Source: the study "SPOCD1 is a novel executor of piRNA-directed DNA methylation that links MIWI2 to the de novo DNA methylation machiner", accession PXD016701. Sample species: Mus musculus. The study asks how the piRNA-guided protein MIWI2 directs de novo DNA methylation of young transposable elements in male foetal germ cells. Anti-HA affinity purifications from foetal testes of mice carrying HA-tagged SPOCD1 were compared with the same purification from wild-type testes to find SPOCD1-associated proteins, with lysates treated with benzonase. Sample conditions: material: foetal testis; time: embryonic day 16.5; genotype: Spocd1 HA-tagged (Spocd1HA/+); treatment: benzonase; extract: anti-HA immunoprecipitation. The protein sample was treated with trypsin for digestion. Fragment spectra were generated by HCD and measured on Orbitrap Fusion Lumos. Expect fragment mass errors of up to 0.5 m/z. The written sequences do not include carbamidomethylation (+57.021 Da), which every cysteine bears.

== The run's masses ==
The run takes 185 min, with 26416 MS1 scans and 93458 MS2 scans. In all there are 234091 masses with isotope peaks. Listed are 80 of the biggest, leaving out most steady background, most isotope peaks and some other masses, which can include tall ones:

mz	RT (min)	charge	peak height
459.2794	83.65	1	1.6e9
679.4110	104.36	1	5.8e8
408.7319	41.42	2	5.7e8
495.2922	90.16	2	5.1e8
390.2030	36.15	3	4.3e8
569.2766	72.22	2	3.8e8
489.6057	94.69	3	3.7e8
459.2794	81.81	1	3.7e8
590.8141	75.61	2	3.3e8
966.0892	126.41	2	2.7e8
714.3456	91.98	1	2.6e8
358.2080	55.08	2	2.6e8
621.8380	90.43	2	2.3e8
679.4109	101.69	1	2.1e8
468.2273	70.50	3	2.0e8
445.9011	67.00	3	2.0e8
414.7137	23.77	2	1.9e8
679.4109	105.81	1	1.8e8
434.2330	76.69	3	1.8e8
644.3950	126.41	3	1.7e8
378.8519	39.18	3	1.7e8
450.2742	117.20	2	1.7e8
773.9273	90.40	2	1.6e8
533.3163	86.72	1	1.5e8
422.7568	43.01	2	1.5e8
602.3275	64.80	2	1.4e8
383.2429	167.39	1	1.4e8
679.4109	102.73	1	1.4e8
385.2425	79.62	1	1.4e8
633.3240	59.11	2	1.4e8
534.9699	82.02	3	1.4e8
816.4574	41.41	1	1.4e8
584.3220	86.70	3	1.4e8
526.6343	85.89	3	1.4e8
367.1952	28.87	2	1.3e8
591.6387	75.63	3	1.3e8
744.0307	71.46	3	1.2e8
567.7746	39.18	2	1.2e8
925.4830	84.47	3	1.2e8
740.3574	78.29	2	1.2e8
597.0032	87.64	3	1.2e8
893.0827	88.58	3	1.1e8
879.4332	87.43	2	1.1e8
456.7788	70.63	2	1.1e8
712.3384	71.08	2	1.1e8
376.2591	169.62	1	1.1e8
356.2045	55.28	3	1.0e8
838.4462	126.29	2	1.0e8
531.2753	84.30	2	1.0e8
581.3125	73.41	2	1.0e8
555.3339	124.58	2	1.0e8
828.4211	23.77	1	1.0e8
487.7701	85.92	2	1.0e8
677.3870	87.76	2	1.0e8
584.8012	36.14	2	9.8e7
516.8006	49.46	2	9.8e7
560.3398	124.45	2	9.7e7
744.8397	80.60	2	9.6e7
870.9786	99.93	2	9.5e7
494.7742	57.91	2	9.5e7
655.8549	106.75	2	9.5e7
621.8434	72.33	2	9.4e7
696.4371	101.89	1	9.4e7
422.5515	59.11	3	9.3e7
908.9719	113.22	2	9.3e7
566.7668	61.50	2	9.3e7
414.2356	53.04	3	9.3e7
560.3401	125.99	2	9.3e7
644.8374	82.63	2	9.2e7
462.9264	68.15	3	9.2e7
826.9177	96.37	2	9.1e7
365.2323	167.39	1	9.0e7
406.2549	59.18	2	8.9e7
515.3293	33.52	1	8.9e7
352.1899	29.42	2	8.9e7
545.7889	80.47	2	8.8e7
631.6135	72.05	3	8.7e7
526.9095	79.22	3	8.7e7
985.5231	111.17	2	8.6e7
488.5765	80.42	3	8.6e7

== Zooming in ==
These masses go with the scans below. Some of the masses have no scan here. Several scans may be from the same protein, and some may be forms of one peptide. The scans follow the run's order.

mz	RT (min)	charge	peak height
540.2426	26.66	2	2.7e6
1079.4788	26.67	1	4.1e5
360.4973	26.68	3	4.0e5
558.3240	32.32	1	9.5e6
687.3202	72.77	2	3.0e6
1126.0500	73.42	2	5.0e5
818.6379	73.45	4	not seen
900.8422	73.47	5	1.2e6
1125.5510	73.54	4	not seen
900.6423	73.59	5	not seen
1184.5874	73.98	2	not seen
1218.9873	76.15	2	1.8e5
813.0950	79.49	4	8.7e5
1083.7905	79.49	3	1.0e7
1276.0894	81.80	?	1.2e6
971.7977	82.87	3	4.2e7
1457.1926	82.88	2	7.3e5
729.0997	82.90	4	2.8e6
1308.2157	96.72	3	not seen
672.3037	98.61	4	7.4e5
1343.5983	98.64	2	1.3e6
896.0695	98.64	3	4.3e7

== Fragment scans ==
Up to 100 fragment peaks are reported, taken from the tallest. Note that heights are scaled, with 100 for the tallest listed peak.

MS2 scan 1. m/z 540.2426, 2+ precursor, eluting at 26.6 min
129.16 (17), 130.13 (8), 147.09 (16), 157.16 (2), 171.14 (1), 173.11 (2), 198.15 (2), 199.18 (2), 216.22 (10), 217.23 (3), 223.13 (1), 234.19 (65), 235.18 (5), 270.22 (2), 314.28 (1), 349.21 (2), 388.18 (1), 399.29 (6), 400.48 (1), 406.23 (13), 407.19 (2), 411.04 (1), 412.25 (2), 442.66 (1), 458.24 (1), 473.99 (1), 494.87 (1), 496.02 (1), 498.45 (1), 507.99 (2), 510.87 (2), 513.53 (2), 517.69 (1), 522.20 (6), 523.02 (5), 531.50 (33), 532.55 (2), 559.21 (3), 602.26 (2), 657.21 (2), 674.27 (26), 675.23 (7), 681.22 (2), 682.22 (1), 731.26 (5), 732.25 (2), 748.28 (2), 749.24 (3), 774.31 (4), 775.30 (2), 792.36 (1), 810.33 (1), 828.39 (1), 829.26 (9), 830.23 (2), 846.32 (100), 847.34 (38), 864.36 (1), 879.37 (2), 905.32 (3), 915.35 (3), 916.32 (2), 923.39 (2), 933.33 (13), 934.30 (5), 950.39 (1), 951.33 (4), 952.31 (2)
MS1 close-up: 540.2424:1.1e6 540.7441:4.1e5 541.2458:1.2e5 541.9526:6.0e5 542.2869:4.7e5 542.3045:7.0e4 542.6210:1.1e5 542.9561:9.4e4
Annotation: 129.16 a1 or y1-H2O; 147.09 y1; 216.22 y2-H2O; 234.19 y2; 399.29 b3; 400.48 b3+i; 406.23 y4; 407.19 y4+i; 531.50 prec-H2O^2; 559.21 b4; 657.21 b5-NH3; 674.27 b5; 675.23 b5+i; 681.22 y6; 682.22 y6+i; 731.26 b6; 732.25 b6+i; 829.26 b7-NH3; 830.23 b7-NH3+i; 846.32 b7; 847.34 b7+i; 915.35 b8-H2O; 933.33 b8; 934.30 b8+i
First choice: RIECDGDSK (99%)

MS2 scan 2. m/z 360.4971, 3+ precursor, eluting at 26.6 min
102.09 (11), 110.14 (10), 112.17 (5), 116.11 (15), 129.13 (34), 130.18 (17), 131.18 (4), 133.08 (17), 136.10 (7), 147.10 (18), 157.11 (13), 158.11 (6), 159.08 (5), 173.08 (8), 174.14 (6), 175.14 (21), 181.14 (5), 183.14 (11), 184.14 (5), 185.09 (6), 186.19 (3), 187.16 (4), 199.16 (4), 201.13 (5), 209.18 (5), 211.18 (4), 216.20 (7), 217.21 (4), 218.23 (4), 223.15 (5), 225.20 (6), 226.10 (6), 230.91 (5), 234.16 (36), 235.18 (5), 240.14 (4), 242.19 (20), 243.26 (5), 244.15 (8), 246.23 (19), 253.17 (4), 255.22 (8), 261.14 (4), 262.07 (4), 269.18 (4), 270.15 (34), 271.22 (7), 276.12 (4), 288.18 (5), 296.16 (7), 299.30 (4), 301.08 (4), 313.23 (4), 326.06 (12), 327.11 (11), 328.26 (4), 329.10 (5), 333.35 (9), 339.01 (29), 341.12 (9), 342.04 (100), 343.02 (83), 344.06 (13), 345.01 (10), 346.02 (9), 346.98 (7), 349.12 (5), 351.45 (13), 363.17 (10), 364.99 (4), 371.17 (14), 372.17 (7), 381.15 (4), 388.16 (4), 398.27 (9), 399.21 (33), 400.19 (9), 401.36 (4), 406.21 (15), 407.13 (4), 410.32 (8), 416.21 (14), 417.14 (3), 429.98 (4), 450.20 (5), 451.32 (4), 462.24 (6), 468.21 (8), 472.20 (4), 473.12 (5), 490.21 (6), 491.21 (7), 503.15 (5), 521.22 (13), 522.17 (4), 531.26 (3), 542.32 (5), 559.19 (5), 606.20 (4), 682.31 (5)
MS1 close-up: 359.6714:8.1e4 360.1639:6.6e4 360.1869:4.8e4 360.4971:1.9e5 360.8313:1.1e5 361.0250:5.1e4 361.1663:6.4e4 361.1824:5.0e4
The same neutral mass as scan 1, at another charge and at about the same time. Shared peaks include that scan's b3, b4, y1, y2 and y4.
Annotation: 129.13 a1 or y1-H2O; 147.10 y1; 175.14 y3^2; 234.16 y2; 242.19 a2; 270.15 b2; 341.12 y6^2; 349.12 y3; 371.17 a3; 399.21 b3; 400.19 b3+i; 406.21 y4; 407.13 y4+i; 521.22 y5; 522.17 y5+i; 559.19 b4
First choice: RIECDGDSK (99%)

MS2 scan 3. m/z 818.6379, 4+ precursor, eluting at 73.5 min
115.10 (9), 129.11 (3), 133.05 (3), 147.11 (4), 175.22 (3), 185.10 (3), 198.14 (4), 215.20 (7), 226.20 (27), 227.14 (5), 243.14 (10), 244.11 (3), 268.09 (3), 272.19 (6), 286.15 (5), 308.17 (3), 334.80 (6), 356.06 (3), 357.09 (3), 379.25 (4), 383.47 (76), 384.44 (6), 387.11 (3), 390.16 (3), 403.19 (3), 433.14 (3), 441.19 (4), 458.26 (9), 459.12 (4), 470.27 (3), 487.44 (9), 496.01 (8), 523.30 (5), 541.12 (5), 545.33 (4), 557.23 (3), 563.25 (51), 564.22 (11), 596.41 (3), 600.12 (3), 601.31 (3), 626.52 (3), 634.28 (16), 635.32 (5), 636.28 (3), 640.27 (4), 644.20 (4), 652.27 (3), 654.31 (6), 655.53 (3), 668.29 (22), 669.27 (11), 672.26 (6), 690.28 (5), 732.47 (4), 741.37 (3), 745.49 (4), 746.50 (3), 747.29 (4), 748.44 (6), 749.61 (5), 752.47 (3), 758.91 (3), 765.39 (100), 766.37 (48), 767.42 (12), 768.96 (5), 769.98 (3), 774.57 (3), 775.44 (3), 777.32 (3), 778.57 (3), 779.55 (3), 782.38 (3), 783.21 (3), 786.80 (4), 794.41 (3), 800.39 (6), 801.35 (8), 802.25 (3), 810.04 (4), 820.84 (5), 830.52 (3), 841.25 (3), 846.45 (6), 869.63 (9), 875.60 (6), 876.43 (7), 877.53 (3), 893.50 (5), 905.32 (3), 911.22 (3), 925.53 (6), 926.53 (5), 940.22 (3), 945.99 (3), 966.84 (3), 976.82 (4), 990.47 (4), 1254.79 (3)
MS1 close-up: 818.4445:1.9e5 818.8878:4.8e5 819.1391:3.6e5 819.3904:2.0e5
Annotation: 175.22 y1; 243.14 b2; 383.47 y7^2; 403.19 b3; 458.26 y4; 459.12 y4+i; 496.01 y9^2; 668.29 y6; 669.27 y6+i; 690.28 b6; 765.39 y7; 766.37 y7+i; 777.32 b7; 893.50 y8; 905.32 b8; 990.47 y9
First choice: IECDGDSKAETTEKDAVTEDSPQPPLPSVR (99%)

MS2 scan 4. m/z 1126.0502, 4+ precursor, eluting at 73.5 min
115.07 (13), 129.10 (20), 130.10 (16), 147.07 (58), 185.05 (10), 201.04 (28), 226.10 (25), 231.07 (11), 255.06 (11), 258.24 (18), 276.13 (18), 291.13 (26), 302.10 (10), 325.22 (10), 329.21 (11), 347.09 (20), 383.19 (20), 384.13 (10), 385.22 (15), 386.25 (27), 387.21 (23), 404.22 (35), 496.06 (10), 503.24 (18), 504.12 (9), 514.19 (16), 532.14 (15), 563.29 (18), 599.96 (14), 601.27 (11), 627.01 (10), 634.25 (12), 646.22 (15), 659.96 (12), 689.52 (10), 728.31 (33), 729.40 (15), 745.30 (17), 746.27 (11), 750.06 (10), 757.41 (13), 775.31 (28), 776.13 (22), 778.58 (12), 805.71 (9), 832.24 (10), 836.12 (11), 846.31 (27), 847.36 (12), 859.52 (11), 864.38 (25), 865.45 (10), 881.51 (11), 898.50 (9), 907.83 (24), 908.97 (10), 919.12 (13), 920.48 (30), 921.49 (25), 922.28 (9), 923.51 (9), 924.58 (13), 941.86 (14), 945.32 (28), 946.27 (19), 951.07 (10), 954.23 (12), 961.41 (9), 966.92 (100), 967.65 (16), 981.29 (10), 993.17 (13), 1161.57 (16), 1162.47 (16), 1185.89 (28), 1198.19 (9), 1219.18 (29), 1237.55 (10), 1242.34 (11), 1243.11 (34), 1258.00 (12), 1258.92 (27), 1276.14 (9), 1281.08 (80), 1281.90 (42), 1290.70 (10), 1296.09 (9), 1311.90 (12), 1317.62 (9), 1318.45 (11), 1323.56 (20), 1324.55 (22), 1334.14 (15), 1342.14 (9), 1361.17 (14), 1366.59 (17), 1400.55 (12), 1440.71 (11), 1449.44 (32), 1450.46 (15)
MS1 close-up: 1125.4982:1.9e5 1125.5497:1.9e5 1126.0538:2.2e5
Annotation: 129.10 y1-H2O; 147.07 y1; 201.04 b2; 276.13 y2; 302.10 b3; 404.22 y3; 503.24 y4; 514.19 b5-H2O; 532.14 b5; 728.31 y6; 729.40 y6+i; 775.31 b7; 846.31 b8; 847.36 b8+i; 945.32 b9; 946.27 b9+i; 966.92 y25^3; 1281.08 y34^3; 1296.09 y22^2; 1449.44 y25^2
First choice: AETTEKDAVTEDSPQPPLPSVRDEPVRPDQETQQPQVQEK isolated at M+2 (90%)

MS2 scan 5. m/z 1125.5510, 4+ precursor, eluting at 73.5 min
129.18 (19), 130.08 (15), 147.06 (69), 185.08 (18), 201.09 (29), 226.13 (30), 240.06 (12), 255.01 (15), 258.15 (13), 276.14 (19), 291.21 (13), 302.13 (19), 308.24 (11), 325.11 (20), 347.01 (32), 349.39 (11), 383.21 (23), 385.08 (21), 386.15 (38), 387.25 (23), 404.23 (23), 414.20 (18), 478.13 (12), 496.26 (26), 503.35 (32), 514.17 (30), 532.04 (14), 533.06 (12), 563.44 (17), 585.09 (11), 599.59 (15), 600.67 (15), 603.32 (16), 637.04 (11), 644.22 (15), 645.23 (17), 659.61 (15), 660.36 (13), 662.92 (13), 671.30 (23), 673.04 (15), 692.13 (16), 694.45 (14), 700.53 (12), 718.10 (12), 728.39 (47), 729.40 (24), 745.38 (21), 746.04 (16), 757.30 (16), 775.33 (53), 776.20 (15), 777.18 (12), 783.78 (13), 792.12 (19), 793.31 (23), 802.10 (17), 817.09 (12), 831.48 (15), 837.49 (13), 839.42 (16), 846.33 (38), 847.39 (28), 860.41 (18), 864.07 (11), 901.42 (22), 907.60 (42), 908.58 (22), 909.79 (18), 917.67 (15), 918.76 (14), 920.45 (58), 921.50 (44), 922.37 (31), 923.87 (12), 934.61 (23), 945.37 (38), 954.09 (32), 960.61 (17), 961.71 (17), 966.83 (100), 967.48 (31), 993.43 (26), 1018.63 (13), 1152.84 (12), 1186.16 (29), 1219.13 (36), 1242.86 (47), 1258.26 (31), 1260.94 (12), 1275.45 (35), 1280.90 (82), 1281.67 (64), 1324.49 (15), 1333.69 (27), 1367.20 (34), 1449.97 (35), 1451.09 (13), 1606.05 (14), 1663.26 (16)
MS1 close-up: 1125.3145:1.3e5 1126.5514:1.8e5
Annotation: 147.06 y1; 201.09 b2; 258.15 y2-H2O; 276.14 y2; 302.13 b3; 385.08 b4-H2O; 386.15 y3-H2O or b4-NH3; 404.23 y3; 503.35 y4; 514.17 b5-H2O; 728.39 y6; 729.40 y6+i; 757.30 b7-H2O; 775.33 b7; 776.20 b7+i; 839.42 y7-NH3; 846.33 b8; 945.37 b9; 954.09 y16^2; 966.83 y25^3; 967.48 y8-NH3; 1018.63 y17^2; 1258.26 b34^3; 1280.90 y34^3; 1663.26 y29^2
First choice: AETTEKDAVTEDSPQPPLPSVRDEPVRPDQETQQPQVQEK (99%)

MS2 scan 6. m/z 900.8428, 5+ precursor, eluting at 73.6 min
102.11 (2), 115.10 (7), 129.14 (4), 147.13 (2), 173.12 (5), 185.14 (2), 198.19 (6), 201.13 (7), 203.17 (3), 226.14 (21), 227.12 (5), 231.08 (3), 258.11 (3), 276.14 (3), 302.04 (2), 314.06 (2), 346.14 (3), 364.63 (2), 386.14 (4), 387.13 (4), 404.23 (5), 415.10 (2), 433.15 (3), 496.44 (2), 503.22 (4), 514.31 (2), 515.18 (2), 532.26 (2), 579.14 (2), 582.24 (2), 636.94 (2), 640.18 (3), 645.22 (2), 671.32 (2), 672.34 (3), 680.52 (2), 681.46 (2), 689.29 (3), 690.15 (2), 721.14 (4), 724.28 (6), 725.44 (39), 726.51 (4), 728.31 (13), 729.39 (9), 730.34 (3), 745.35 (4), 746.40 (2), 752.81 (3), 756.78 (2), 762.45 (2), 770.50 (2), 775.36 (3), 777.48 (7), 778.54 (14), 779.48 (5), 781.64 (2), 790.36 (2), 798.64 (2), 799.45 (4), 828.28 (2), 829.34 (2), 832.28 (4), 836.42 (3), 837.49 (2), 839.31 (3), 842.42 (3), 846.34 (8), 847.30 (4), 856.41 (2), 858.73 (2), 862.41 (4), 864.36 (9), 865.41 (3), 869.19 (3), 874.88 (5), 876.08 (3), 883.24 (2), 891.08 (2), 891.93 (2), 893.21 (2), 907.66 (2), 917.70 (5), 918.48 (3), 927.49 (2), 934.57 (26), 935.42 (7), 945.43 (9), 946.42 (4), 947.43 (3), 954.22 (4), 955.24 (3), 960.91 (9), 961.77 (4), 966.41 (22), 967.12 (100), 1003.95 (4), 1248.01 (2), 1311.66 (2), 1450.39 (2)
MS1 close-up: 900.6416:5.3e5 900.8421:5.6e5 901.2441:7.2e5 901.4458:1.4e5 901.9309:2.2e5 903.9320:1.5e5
Annotation: 147.13 y1; 173.12 a2; 201.13 b2; 258.11 y2-H2O; 276.14 y2; 387.13 y3-NH3; 404.23 y3; 503.22 y4; 689.29 b13^2; 728.31 y6; 775.36 b7; 829.34 b8-NH3; 846.34 b8; 847.30 b8+i; 856.41 y7; 864.36 y22^3; 934.57 y24^3; 945.43 b9; 946.42 b9+i; 960.91 y25-NH3^3 or y25-H2O^3; 966.41 y8-H2O or y25^3; 1003.95 b19^2
First choice: AETTEKDAVTEDSPQPPLPSVRDEPVRPDQETQQPQVQEK isolated at M+1 (98%)

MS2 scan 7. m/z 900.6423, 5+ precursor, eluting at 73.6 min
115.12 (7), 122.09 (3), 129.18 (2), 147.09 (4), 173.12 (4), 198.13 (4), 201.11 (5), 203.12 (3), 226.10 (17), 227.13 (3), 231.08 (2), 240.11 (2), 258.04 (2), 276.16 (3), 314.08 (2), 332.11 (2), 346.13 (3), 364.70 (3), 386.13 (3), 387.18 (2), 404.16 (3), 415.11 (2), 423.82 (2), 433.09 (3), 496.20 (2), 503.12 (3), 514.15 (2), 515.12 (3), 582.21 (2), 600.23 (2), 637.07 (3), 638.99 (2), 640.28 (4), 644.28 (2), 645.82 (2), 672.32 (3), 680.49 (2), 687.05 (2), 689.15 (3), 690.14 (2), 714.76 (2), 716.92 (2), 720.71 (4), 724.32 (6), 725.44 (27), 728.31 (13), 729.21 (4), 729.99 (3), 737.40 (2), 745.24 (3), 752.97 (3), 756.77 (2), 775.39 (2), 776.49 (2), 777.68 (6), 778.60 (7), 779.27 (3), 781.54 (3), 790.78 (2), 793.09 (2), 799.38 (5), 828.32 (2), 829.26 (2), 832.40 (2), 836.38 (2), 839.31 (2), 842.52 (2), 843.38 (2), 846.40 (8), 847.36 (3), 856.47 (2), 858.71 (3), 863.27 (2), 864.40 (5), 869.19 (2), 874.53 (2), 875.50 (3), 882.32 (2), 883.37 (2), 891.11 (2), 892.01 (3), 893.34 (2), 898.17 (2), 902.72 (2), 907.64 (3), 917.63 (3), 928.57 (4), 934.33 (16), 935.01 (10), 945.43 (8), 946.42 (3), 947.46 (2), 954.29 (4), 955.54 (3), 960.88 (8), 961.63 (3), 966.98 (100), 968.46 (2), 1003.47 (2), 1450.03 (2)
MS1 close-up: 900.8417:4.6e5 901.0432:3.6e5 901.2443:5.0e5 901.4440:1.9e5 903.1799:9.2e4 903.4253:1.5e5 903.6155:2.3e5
The same neutral mass as scan 5, at another charge and at about the same time. Recurring here: that scan's b7, b8, b9, y1, y2, y3, y6 and y25^3.
Annotation: 147.09 y1; 173.12 a2; 201.11 b2; 276.16 y2; 364.70 y6^2; 404.16 y3; 728.31 y6; 729.21 y6+i; 775.39 b7; 846.40 b8; 847.36 b8+i; 934.33 y24^3; 945.43 b9; 946.42 b9+i; 960.88 y25-NH3^3 or y25-H2O^3; 966.98 y25^3
First choice: AETTEKDAVTEDSPQPPLPSVRDEPVRPDQETQQPQVQEK (99%)

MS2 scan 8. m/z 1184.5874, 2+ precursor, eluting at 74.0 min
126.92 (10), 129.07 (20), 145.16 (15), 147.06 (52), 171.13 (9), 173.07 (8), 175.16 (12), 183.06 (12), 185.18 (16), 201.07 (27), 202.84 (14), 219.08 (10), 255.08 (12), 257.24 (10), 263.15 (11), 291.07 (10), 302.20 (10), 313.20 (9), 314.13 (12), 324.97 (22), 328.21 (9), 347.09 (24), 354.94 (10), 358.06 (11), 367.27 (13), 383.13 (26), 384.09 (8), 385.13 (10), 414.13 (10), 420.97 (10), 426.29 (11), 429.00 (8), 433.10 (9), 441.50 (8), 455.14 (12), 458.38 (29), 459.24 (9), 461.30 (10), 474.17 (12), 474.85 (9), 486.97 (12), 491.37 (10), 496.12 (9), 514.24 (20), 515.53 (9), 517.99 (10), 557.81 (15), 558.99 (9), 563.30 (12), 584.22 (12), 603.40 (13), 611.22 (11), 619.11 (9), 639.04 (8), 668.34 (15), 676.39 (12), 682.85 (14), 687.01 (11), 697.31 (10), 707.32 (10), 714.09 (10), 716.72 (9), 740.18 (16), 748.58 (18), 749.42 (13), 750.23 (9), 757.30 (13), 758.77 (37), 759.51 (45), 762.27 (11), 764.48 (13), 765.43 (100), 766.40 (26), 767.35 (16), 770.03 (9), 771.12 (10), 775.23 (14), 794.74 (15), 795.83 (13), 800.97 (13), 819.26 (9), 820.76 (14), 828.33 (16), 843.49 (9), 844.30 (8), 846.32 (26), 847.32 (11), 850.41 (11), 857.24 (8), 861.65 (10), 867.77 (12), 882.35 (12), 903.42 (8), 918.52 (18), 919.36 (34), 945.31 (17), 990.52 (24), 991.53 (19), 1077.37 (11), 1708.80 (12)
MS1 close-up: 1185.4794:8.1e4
Annotation: 173.07 a2; 175.16 y1; 183.06 b2-H2O; 201.07 b2; 302.20 b3; 385.13 b4-H2O; 458.38 y4; 459.24 y4+i; 514.24 b5-H2O; 668.34 y6; 757.30 b7-H2O; 765.43 y7; 766.40 y7+i; 775.23 b7; 828.33 b8-H2O; 846.32 b8; 847.32 b8+i; 918.52 y17^2; 945.31 b9; 990.52 y9; 991.53 y9+i
First choice: AETTEKDAVTEDSPQPPLPSVR isolated at M+1 (99%)

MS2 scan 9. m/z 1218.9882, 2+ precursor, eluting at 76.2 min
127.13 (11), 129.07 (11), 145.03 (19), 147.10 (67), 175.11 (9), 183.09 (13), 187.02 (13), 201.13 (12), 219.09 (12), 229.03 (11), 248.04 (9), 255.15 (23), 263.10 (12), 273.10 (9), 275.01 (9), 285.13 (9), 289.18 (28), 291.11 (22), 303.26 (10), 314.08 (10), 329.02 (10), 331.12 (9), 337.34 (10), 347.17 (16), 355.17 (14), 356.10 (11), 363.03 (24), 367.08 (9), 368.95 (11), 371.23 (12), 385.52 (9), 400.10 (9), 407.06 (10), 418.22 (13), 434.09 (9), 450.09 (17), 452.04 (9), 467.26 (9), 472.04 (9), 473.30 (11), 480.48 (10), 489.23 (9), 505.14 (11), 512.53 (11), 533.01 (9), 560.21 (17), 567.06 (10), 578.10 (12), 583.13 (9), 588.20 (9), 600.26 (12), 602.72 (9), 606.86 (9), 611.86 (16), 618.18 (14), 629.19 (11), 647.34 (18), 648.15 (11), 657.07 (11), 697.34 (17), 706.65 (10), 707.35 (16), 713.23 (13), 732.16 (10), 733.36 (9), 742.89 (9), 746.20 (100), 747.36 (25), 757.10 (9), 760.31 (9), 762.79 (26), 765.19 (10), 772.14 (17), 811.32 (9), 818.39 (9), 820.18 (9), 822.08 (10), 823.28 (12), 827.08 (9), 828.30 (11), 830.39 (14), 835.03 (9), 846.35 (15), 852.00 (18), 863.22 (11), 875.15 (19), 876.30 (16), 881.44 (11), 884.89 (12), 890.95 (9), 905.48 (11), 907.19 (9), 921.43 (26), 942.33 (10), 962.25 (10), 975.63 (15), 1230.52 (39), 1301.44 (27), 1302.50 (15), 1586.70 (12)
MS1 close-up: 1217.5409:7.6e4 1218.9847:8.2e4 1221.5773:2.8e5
Annotation: 175.11 y1; 248.04 b2; 289.18 y2; 363.03 b3; 400.10 y3-H2O; 418.22 y3; 450.09 b4; 489.23 y4; 560.21 b5-H2O; 578.10 b5; 746.20 y6; 747.36 y6+i; 823.28 a7; 875.15 y7; 962.25 b8-H2O; 1230.52 y10; 1301.44 y11; 1302.50 y11+i; 1586.70 y14
First choice: CSDSQSWEGVAPEEEPCAENR (99%)

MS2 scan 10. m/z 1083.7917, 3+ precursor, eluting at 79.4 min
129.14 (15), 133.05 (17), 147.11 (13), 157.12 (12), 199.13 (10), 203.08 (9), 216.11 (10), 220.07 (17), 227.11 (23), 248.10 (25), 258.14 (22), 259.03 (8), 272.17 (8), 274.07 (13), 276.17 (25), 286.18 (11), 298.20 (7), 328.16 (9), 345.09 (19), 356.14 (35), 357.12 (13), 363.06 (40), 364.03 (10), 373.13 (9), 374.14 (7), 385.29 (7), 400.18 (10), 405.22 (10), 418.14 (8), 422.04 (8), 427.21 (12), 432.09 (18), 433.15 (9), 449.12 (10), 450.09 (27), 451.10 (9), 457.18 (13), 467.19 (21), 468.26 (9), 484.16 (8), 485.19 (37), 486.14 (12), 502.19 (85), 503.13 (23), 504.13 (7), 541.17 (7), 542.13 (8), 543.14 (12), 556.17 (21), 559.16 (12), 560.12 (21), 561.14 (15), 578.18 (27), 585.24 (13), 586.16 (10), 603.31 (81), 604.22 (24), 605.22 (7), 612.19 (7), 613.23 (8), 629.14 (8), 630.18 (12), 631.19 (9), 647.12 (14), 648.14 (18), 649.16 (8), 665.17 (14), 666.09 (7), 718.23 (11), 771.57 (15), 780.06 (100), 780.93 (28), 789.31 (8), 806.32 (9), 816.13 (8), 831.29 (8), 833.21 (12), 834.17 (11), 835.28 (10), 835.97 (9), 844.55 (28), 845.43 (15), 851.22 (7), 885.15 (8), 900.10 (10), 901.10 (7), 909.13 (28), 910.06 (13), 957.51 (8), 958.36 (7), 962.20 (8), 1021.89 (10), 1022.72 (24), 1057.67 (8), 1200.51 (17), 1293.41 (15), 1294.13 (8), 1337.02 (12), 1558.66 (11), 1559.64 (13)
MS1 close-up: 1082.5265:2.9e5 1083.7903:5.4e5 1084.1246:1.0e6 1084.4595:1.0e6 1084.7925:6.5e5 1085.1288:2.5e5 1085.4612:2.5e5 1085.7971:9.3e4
Relative to scan 9, this peptide measures about 812.39 Da heavier. The peaks in common include that scan's b2, b3, b4 and b5. Shifted by that mass: that scan's y6 to 1558.66 (y13 here).
Annotation: 129.14 y1-H2O; 133.05 a1; 147.11 y1; 203.08 y3^2; 220.07 a2; 248.10 b2; 258.14 y2-H2O; 276.17 y2; 345.09 b3-H2O; 363.06 b3; 364.03 b3+i; 405.22 y3; 422.04 a4; 432.09 b4-H2O; 450.09 b4; 451.10 b4+i; 485.19 y4-NH3; 486.14 y4-NH3+i; 502.19 y4; 503.13 y4+i; 560.12 b5-H2O; 578.18 b5; 585.24 y5-H2O; 603.31 y5; 604.22 y5+i; 648.14 b6-NH3; 649.16 b6-NH3+i; 665.17 b6; 666.09 b6+i; 718.23 y6; 780.06 y13^2; 831.29 y7; 844.55 y14^2; 851.22 b7; 909.13 y15^2; 1021.89 y17^2; 1057.67 y18^2; 1200.51 y21^2; 1293.41 y22^2; 1558.66 y13; 1559.64 y13+i
First choice: CSDSQSWEGVAPEEEPCAENRLDTPEEK (99%)

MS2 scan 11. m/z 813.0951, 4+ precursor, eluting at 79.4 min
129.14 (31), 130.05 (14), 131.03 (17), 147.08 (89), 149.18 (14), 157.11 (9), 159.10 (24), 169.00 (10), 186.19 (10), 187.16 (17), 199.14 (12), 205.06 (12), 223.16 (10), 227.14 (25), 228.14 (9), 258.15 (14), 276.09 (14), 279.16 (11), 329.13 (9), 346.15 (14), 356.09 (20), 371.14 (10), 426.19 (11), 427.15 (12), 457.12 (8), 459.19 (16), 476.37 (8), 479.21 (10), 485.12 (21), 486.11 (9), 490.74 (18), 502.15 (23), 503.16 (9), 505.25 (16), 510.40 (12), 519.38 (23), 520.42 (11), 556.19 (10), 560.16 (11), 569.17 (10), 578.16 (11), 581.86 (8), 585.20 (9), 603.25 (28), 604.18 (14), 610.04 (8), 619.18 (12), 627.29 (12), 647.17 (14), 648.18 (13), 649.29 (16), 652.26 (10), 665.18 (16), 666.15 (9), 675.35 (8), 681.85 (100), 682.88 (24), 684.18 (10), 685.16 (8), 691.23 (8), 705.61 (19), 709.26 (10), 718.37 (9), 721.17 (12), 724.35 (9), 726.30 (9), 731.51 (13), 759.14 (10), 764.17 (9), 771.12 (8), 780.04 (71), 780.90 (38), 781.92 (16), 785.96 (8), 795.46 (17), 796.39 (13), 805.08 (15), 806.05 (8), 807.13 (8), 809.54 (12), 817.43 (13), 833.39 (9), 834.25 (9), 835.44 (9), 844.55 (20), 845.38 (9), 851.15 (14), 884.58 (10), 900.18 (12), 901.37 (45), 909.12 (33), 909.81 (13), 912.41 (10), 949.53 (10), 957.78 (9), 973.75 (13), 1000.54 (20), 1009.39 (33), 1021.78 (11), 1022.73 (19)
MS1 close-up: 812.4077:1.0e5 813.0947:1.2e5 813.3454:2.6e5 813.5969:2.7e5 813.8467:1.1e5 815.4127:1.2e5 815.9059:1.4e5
The same neutral mass as scan 10, at another charge and at about the same time. Recurring here: that scan's y1, y2, y4, y5, y6, y13^2, y14^2 and y15^2.
Annotation: 129.14 y1-H2O; 147.08 y1; 159.10 immonium W; 276.09 y2; 502.15 y4; 503.16 y4+i; 560.16 b5-H2O; 578.16 b5; 603.25 y5; 604.18 y5+i; 647.17 b6-H2O; 665.18 b6; 666.15 b6+i; 681.85 y17^3; 718.37 y6; 771.12 y13-H2O^2; 780.04 y13^2; 844.55 y14^2; 851.15 b7; 909.12 y15^2
First choice: CSDSQSWEGVAPEEEPCAENRLDTPEEK (99%)

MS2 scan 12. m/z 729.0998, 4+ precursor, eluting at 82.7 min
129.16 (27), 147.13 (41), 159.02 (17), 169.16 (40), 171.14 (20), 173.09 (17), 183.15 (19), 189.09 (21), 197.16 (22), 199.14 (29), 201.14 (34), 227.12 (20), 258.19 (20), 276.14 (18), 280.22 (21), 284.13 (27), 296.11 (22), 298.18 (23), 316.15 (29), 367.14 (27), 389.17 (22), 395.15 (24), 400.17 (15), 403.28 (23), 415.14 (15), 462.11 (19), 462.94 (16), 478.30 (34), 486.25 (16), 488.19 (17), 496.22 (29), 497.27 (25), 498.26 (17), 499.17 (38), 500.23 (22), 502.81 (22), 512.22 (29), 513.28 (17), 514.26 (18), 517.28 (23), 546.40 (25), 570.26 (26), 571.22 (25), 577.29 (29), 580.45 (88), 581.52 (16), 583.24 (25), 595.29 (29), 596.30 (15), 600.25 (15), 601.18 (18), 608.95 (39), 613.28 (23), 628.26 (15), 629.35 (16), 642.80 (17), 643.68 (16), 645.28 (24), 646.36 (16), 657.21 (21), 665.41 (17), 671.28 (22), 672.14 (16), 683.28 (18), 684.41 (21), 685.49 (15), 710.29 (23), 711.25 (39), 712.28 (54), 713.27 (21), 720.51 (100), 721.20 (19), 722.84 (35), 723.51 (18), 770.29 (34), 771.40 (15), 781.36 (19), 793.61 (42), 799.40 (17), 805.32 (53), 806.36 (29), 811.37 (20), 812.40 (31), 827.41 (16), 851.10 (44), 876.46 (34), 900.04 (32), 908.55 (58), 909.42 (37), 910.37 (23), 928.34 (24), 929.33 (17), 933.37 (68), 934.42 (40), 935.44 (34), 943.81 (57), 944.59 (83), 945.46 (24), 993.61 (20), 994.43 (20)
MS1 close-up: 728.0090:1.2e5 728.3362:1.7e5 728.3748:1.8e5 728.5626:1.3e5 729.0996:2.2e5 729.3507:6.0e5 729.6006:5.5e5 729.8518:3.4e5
Annotation: 147.13 y1; 189.09 a2; 276.14 y2; 296.11 b3-H2O; 389.17 y3; 395.15 b4-H2O; 496.22 b5-H2O; 514.26 b5; 517.28 y4; 580.45 y10^2; 595.29 b6-H2O; 596.30 b6-H2O+i; 608.95 y11^2; 613.28 b6; 645.28 y5; 710.29 b7-H2O; 781.36 b8-H2O; 793.61 y14^2; 799.40 b8; 805.32 y6; 806.36 y6+i; 851.10 y15^2; 876.46 y7; 900.04 y25^3; 908.55 y16^2; 928.34 b9; 929.33 b9+i; 933.37 y8; 934.42 y8+i; 943.81 y17^2; 993.61 y18^2
First choice: ESPVTVDAEVADDKQLGPEGACQQLEK (99%)

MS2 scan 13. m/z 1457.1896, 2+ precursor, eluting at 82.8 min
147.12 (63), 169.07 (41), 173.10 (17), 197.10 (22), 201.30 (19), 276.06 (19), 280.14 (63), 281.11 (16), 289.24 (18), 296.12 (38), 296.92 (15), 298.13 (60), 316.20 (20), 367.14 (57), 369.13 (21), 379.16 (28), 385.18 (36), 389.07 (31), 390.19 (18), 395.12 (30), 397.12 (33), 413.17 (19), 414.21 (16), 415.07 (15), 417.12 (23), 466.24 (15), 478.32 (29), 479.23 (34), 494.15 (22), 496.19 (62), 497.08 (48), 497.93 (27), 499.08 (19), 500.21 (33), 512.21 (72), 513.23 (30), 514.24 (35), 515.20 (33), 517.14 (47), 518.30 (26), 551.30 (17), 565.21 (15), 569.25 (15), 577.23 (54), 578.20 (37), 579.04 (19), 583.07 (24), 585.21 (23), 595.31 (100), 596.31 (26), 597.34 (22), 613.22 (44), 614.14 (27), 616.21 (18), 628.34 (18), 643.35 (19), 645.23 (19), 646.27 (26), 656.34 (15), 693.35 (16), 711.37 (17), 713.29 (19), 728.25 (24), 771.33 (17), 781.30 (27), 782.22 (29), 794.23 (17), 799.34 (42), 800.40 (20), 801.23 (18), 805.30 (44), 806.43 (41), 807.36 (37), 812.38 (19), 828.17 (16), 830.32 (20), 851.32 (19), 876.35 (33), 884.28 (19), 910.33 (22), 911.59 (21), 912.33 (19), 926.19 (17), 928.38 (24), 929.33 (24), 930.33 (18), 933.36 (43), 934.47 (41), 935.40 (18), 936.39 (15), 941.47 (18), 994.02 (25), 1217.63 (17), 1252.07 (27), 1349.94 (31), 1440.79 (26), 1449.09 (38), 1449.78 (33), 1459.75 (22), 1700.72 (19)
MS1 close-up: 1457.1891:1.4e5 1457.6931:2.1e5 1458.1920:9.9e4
The same neutral mass as scan 12, in a different charge state and at about the same time. Recurring here: scan 12's y1, y2, y3, y4, y5, y6, y7 and y8.
Annotation: 147.12 y1; 276.06 y2; 296.12 b3-H2O; 385.18 a4; 389.07 y3; 395.12 b4-H2O; 413.17 b4; 496.19 b5-H2O; 500.21 y4-NH3; 514.24 b5; 517.14 y4; 585.21 a6; 595.31 b6-H2O; 596.31 b6-H2O+i; 613.22 b6; 628.34 y5-NH3; 645.23 y5; 728.25 b7; 771.33 a8; 781.30 b8-H2O; 799.34 b8; 800.40 b8+i; 805.30 y6; 876.35 y7; 910.33 b9-H2O; 928.38 b9; 933.36 y8; 1449.09 prec-NH3^2; 1700.72 y15
First choice: ESPVTVDAEVADDKQLGPEGACQQLEK (99%)

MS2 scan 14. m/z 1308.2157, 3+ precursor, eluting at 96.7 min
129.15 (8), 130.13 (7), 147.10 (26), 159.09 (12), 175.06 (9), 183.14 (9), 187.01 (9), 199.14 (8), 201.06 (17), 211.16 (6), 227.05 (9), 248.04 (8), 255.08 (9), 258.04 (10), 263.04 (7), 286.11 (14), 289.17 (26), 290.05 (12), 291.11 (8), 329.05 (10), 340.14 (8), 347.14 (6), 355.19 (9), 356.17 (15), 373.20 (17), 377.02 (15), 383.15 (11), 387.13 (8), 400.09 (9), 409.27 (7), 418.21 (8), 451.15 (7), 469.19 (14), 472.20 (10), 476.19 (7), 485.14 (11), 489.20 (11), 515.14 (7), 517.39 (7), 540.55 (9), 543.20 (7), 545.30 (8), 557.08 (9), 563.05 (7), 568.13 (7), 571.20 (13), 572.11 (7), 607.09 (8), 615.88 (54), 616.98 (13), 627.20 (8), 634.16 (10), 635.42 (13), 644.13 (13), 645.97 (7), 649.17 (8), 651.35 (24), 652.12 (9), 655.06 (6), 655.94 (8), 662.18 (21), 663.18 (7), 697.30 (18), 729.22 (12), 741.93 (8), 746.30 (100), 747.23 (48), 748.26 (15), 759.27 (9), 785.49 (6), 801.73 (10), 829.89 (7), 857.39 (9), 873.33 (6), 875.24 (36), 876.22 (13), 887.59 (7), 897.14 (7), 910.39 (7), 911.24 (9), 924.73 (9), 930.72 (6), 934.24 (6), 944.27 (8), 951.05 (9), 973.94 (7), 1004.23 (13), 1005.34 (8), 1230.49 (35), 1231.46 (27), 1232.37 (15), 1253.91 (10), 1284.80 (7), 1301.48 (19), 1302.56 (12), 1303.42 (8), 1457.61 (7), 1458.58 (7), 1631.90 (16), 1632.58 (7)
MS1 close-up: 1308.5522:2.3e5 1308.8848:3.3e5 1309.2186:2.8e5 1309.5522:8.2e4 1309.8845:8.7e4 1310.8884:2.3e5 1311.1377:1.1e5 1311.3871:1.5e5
Compared with scan 9, this peptide measures about 1485.66 Da heavier. The peaks in common include that scan's y1, y2, y3, y4, y6, y7, y10 and y11.
Annotation: 159.09 immonium W; 175.06 y1; 187.01 b2; 286.11 b3; 289.17 y2; 355.19 b4-H2O; 373.20 b4; 400.09 y3-H2O; 418.21 y3; 472.20 y4-NH3; 489.20 y4; 515.14 b5-H2O; 615.88 y10^2; 644.13 b6-H2O; 649.17 y5; 651.35 y11^2; 662.18 b6; 663.18 b6+i; 729.22 y6-NH3 or y13^2; 746.30 y6; 747.23 y6+i; 759.27 b7; 857.39 y7-H2O; 875.24 y7; 876.22 y7+i; 1230.49 y10; 1231.46 y10+i; 1301.48 y11; 1302.56 y11+i; 1457.61 y13
First choice: ADVSCEPLEEVEKCSDSQSWEGVAPEEEPCAENR (99%)

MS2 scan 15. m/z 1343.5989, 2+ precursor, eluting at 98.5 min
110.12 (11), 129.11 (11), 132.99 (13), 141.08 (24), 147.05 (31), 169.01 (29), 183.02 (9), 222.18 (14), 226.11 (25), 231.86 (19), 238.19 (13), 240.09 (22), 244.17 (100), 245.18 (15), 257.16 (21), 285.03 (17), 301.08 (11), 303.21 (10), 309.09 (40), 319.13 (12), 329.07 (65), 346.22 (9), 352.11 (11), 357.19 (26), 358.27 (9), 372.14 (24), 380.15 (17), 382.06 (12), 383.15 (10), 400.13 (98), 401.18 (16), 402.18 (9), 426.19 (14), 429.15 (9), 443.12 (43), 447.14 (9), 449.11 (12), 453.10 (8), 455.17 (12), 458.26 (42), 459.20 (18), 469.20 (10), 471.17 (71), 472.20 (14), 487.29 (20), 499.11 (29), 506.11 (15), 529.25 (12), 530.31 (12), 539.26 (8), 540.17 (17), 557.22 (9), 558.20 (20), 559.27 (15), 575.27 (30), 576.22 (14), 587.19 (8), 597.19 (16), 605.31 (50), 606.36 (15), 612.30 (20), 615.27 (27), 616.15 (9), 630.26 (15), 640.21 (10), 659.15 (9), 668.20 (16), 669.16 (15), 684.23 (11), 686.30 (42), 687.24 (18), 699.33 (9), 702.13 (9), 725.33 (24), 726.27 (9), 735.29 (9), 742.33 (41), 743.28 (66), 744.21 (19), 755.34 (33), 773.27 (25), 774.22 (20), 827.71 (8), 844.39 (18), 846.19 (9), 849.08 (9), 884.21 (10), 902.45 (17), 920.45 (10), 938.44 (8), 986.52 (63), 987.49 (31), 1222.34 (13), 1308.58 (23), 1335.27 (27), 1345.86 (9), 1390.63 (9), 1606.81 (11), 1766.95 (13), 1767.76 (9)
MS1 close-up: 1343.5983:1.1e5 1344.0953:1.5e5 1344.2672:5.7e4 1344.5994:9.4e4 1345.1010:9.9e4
Annotation: 110.12 immonium H; 129.11 y1-H2O; 141.08 a2; 147.05 y1; 169.01 b2; 222.18 b3-H2O; 226.11 y2-H2O; 240.09 b3; 244.17 y2; 357.19 y3; 358.27 y3+i; 372.14 a4; 382.06 b4-H2O; 400.13 b4; 401.18 b4+i; 443.12 a5; 453.10 b5-H2O; 458.26 y4; 471.17 b5; 472.20 b5+i; 540.17 b6-H2O; 558.20 b6; 605.31 y5; 606.36 y5+i; 668.20 b7-H2O; 686.30 b7; 687.24 b7+i; 725.33 y6-NH3; 726.27 y6-NH3+i; 742.33 y6; 755.34 b8-H2O; 773.27 b8; 920.45 b9; 986.52 y8; 987.49 y8+i; 1390.63 y12; 1606.81 y14
First choice: APACASQSFCESSSETPFHFTLPK (99%)

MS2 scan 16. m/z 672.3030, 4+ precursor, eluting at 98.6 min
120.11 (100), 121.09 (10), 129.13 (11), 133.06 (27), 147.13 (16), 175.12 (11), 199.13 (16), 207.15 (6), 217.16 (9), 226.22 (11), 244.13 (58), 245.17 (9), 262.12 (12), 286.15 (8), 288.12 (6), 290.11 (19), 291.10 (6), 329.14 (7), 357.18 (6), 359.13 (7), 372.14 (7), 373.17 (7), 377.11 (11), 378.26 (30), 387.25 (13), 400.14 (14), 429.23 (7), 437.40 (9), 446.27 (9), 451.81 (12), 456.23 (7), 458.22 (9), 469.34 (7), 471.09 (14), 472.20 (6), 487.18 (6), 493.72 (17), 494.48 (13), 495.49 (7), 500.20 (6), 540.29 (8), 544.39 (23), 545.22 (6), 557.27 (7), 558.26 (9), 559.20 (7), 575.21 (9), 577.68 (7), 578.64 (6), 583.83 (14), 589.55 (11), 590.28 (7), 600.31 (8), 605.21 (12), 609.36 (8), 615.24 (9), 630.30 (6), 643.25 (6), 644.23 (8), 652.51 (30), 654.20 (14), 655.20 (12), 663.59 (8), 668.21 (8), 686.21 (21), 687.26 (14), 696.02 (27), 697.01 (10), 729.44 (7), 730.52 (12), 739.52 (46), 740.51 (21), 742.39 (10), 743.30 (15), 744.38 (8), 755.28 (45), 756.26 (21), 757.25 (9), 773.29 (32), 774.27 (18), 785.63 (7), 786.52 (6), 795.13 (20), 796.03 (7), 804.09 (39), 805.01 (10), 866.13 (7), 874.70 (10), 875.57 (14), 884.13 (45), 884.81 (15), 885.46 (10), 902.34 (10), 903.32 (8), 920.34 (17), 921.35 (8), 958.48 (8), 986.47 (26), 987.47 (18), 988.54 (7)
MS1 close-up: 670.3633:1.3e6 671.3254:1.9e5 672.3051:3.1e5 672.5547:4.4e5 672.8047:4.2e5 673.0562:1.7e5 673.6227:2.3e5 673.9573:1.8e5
The same neutral mass as scan 15, in a different charge state and at about the same time. Shared peaks include scan 15's b8, b9, y1, y2, y3, y4, y6 and y8.
Annotation: 120.11 immonium F; 147.13 y1; 244.13 y2; 357.18 y3; 400.14 b4; 458.22 y4; 471.09 b5; 544.39 y9^2; 558.26 b6; 605.21 y5 or b11^2; 652.51 y11^2; 668.21 b7-H2O; 686.21 b7; 696.02 y12^2; 739.52 y13^2; 742.39 y6; 755.28 b8-H2O; 773.29 b8; 774.27 b8+i; 804.09 y14^2; 884.13 y15^2; 902.34 b9-H2O; 920.34 b9; 921.35 b9+i; 986.47 y8; 987.47 y8+i
First choice: APACASQSFCESSSETPFHFTLPK (98%)

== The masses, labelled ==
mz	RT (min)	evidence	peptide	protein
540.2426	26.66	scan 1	RIECDGDSK	Tp53bp1
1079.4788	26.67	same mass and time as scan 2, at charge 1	RIECDGDSK	Tp53bp1
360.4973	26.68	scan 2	RIECDGDSK	Tp53bp1
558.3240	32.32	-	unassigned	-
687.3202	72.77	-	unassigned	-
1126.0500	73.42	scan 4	AETTEKDAVTEDSPQPPLPSVRDEPVRPDQETQQPQVQEK isolated at M+2	Tp53bp1
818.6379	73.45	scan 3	IECDGDSKAETTEKDAVTEDSPQPPLPSVR	Tp53bp1
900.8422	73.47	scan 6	AETTEKDAVTEDSPQPPLPSVRDEPVRPDQETQQPQVQEK isolated at M+1	Tp53bp1
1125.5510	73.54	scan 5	AETTEKDAVTEDSPQPPLPSVRDEPVRPDQETQQPQVQEK	Tp53bp1
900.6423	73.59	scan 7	AETTEKDAVTEDSPQPPLPSVRDEPVRPDQETQQPQVQEK	Tp53bp1
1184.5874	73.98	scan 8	AETTEKDAVTEDSPQPPLPSVR isolated at M+1	Tp53bp1
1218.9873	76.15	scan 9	CSDSQSWEGVAPEEEPCAENR	Tp53bp1
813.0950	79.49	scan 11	CSDSQSWEGVAPEEEPCAENRLDTPEEK	Tp53bp1
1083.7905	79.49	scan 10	CSDSQSWEGVAPEEEPCAENRLDTPEEK	Tp53bp1
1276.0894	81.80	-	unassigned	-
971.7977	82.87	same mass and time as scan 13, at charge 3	ESPVTVDAEVADDKQLGPEGACQQLEK	Tp53bp1
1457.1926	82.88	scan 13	ESPVTVDAEVADDKQLGPEGACQQLEK	Tp53bp1
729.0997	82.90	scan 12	ESPVTVDAEVADDKQLGPEGACQQLEK	Tp53bp1
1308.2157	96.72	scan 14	ADVSCEPLEEVEKCSDSQSWEGVAPEEEPCAENR	Tp53bp1
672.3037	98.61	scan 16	APACASQSFCESSSETPFHFTLPK	Tp53bp1
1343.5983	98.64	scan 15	APACASQSFCESSSETPFHFTLPK	Tp53bp1
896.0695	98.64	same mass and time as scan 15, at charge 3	APACASQSFCESSSETPFHFTLPK	Tp53bp1

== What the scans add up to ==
- Scans 1, 2, 3, 4, 5, 6, 7, 8, 9, 10, 11, 12, 13, 14, 15 and 16: 9 peptides of TP53-binding protein 1 (Tp53bp1, P70399). These scans cover residues 760-900 of its 1969 residues.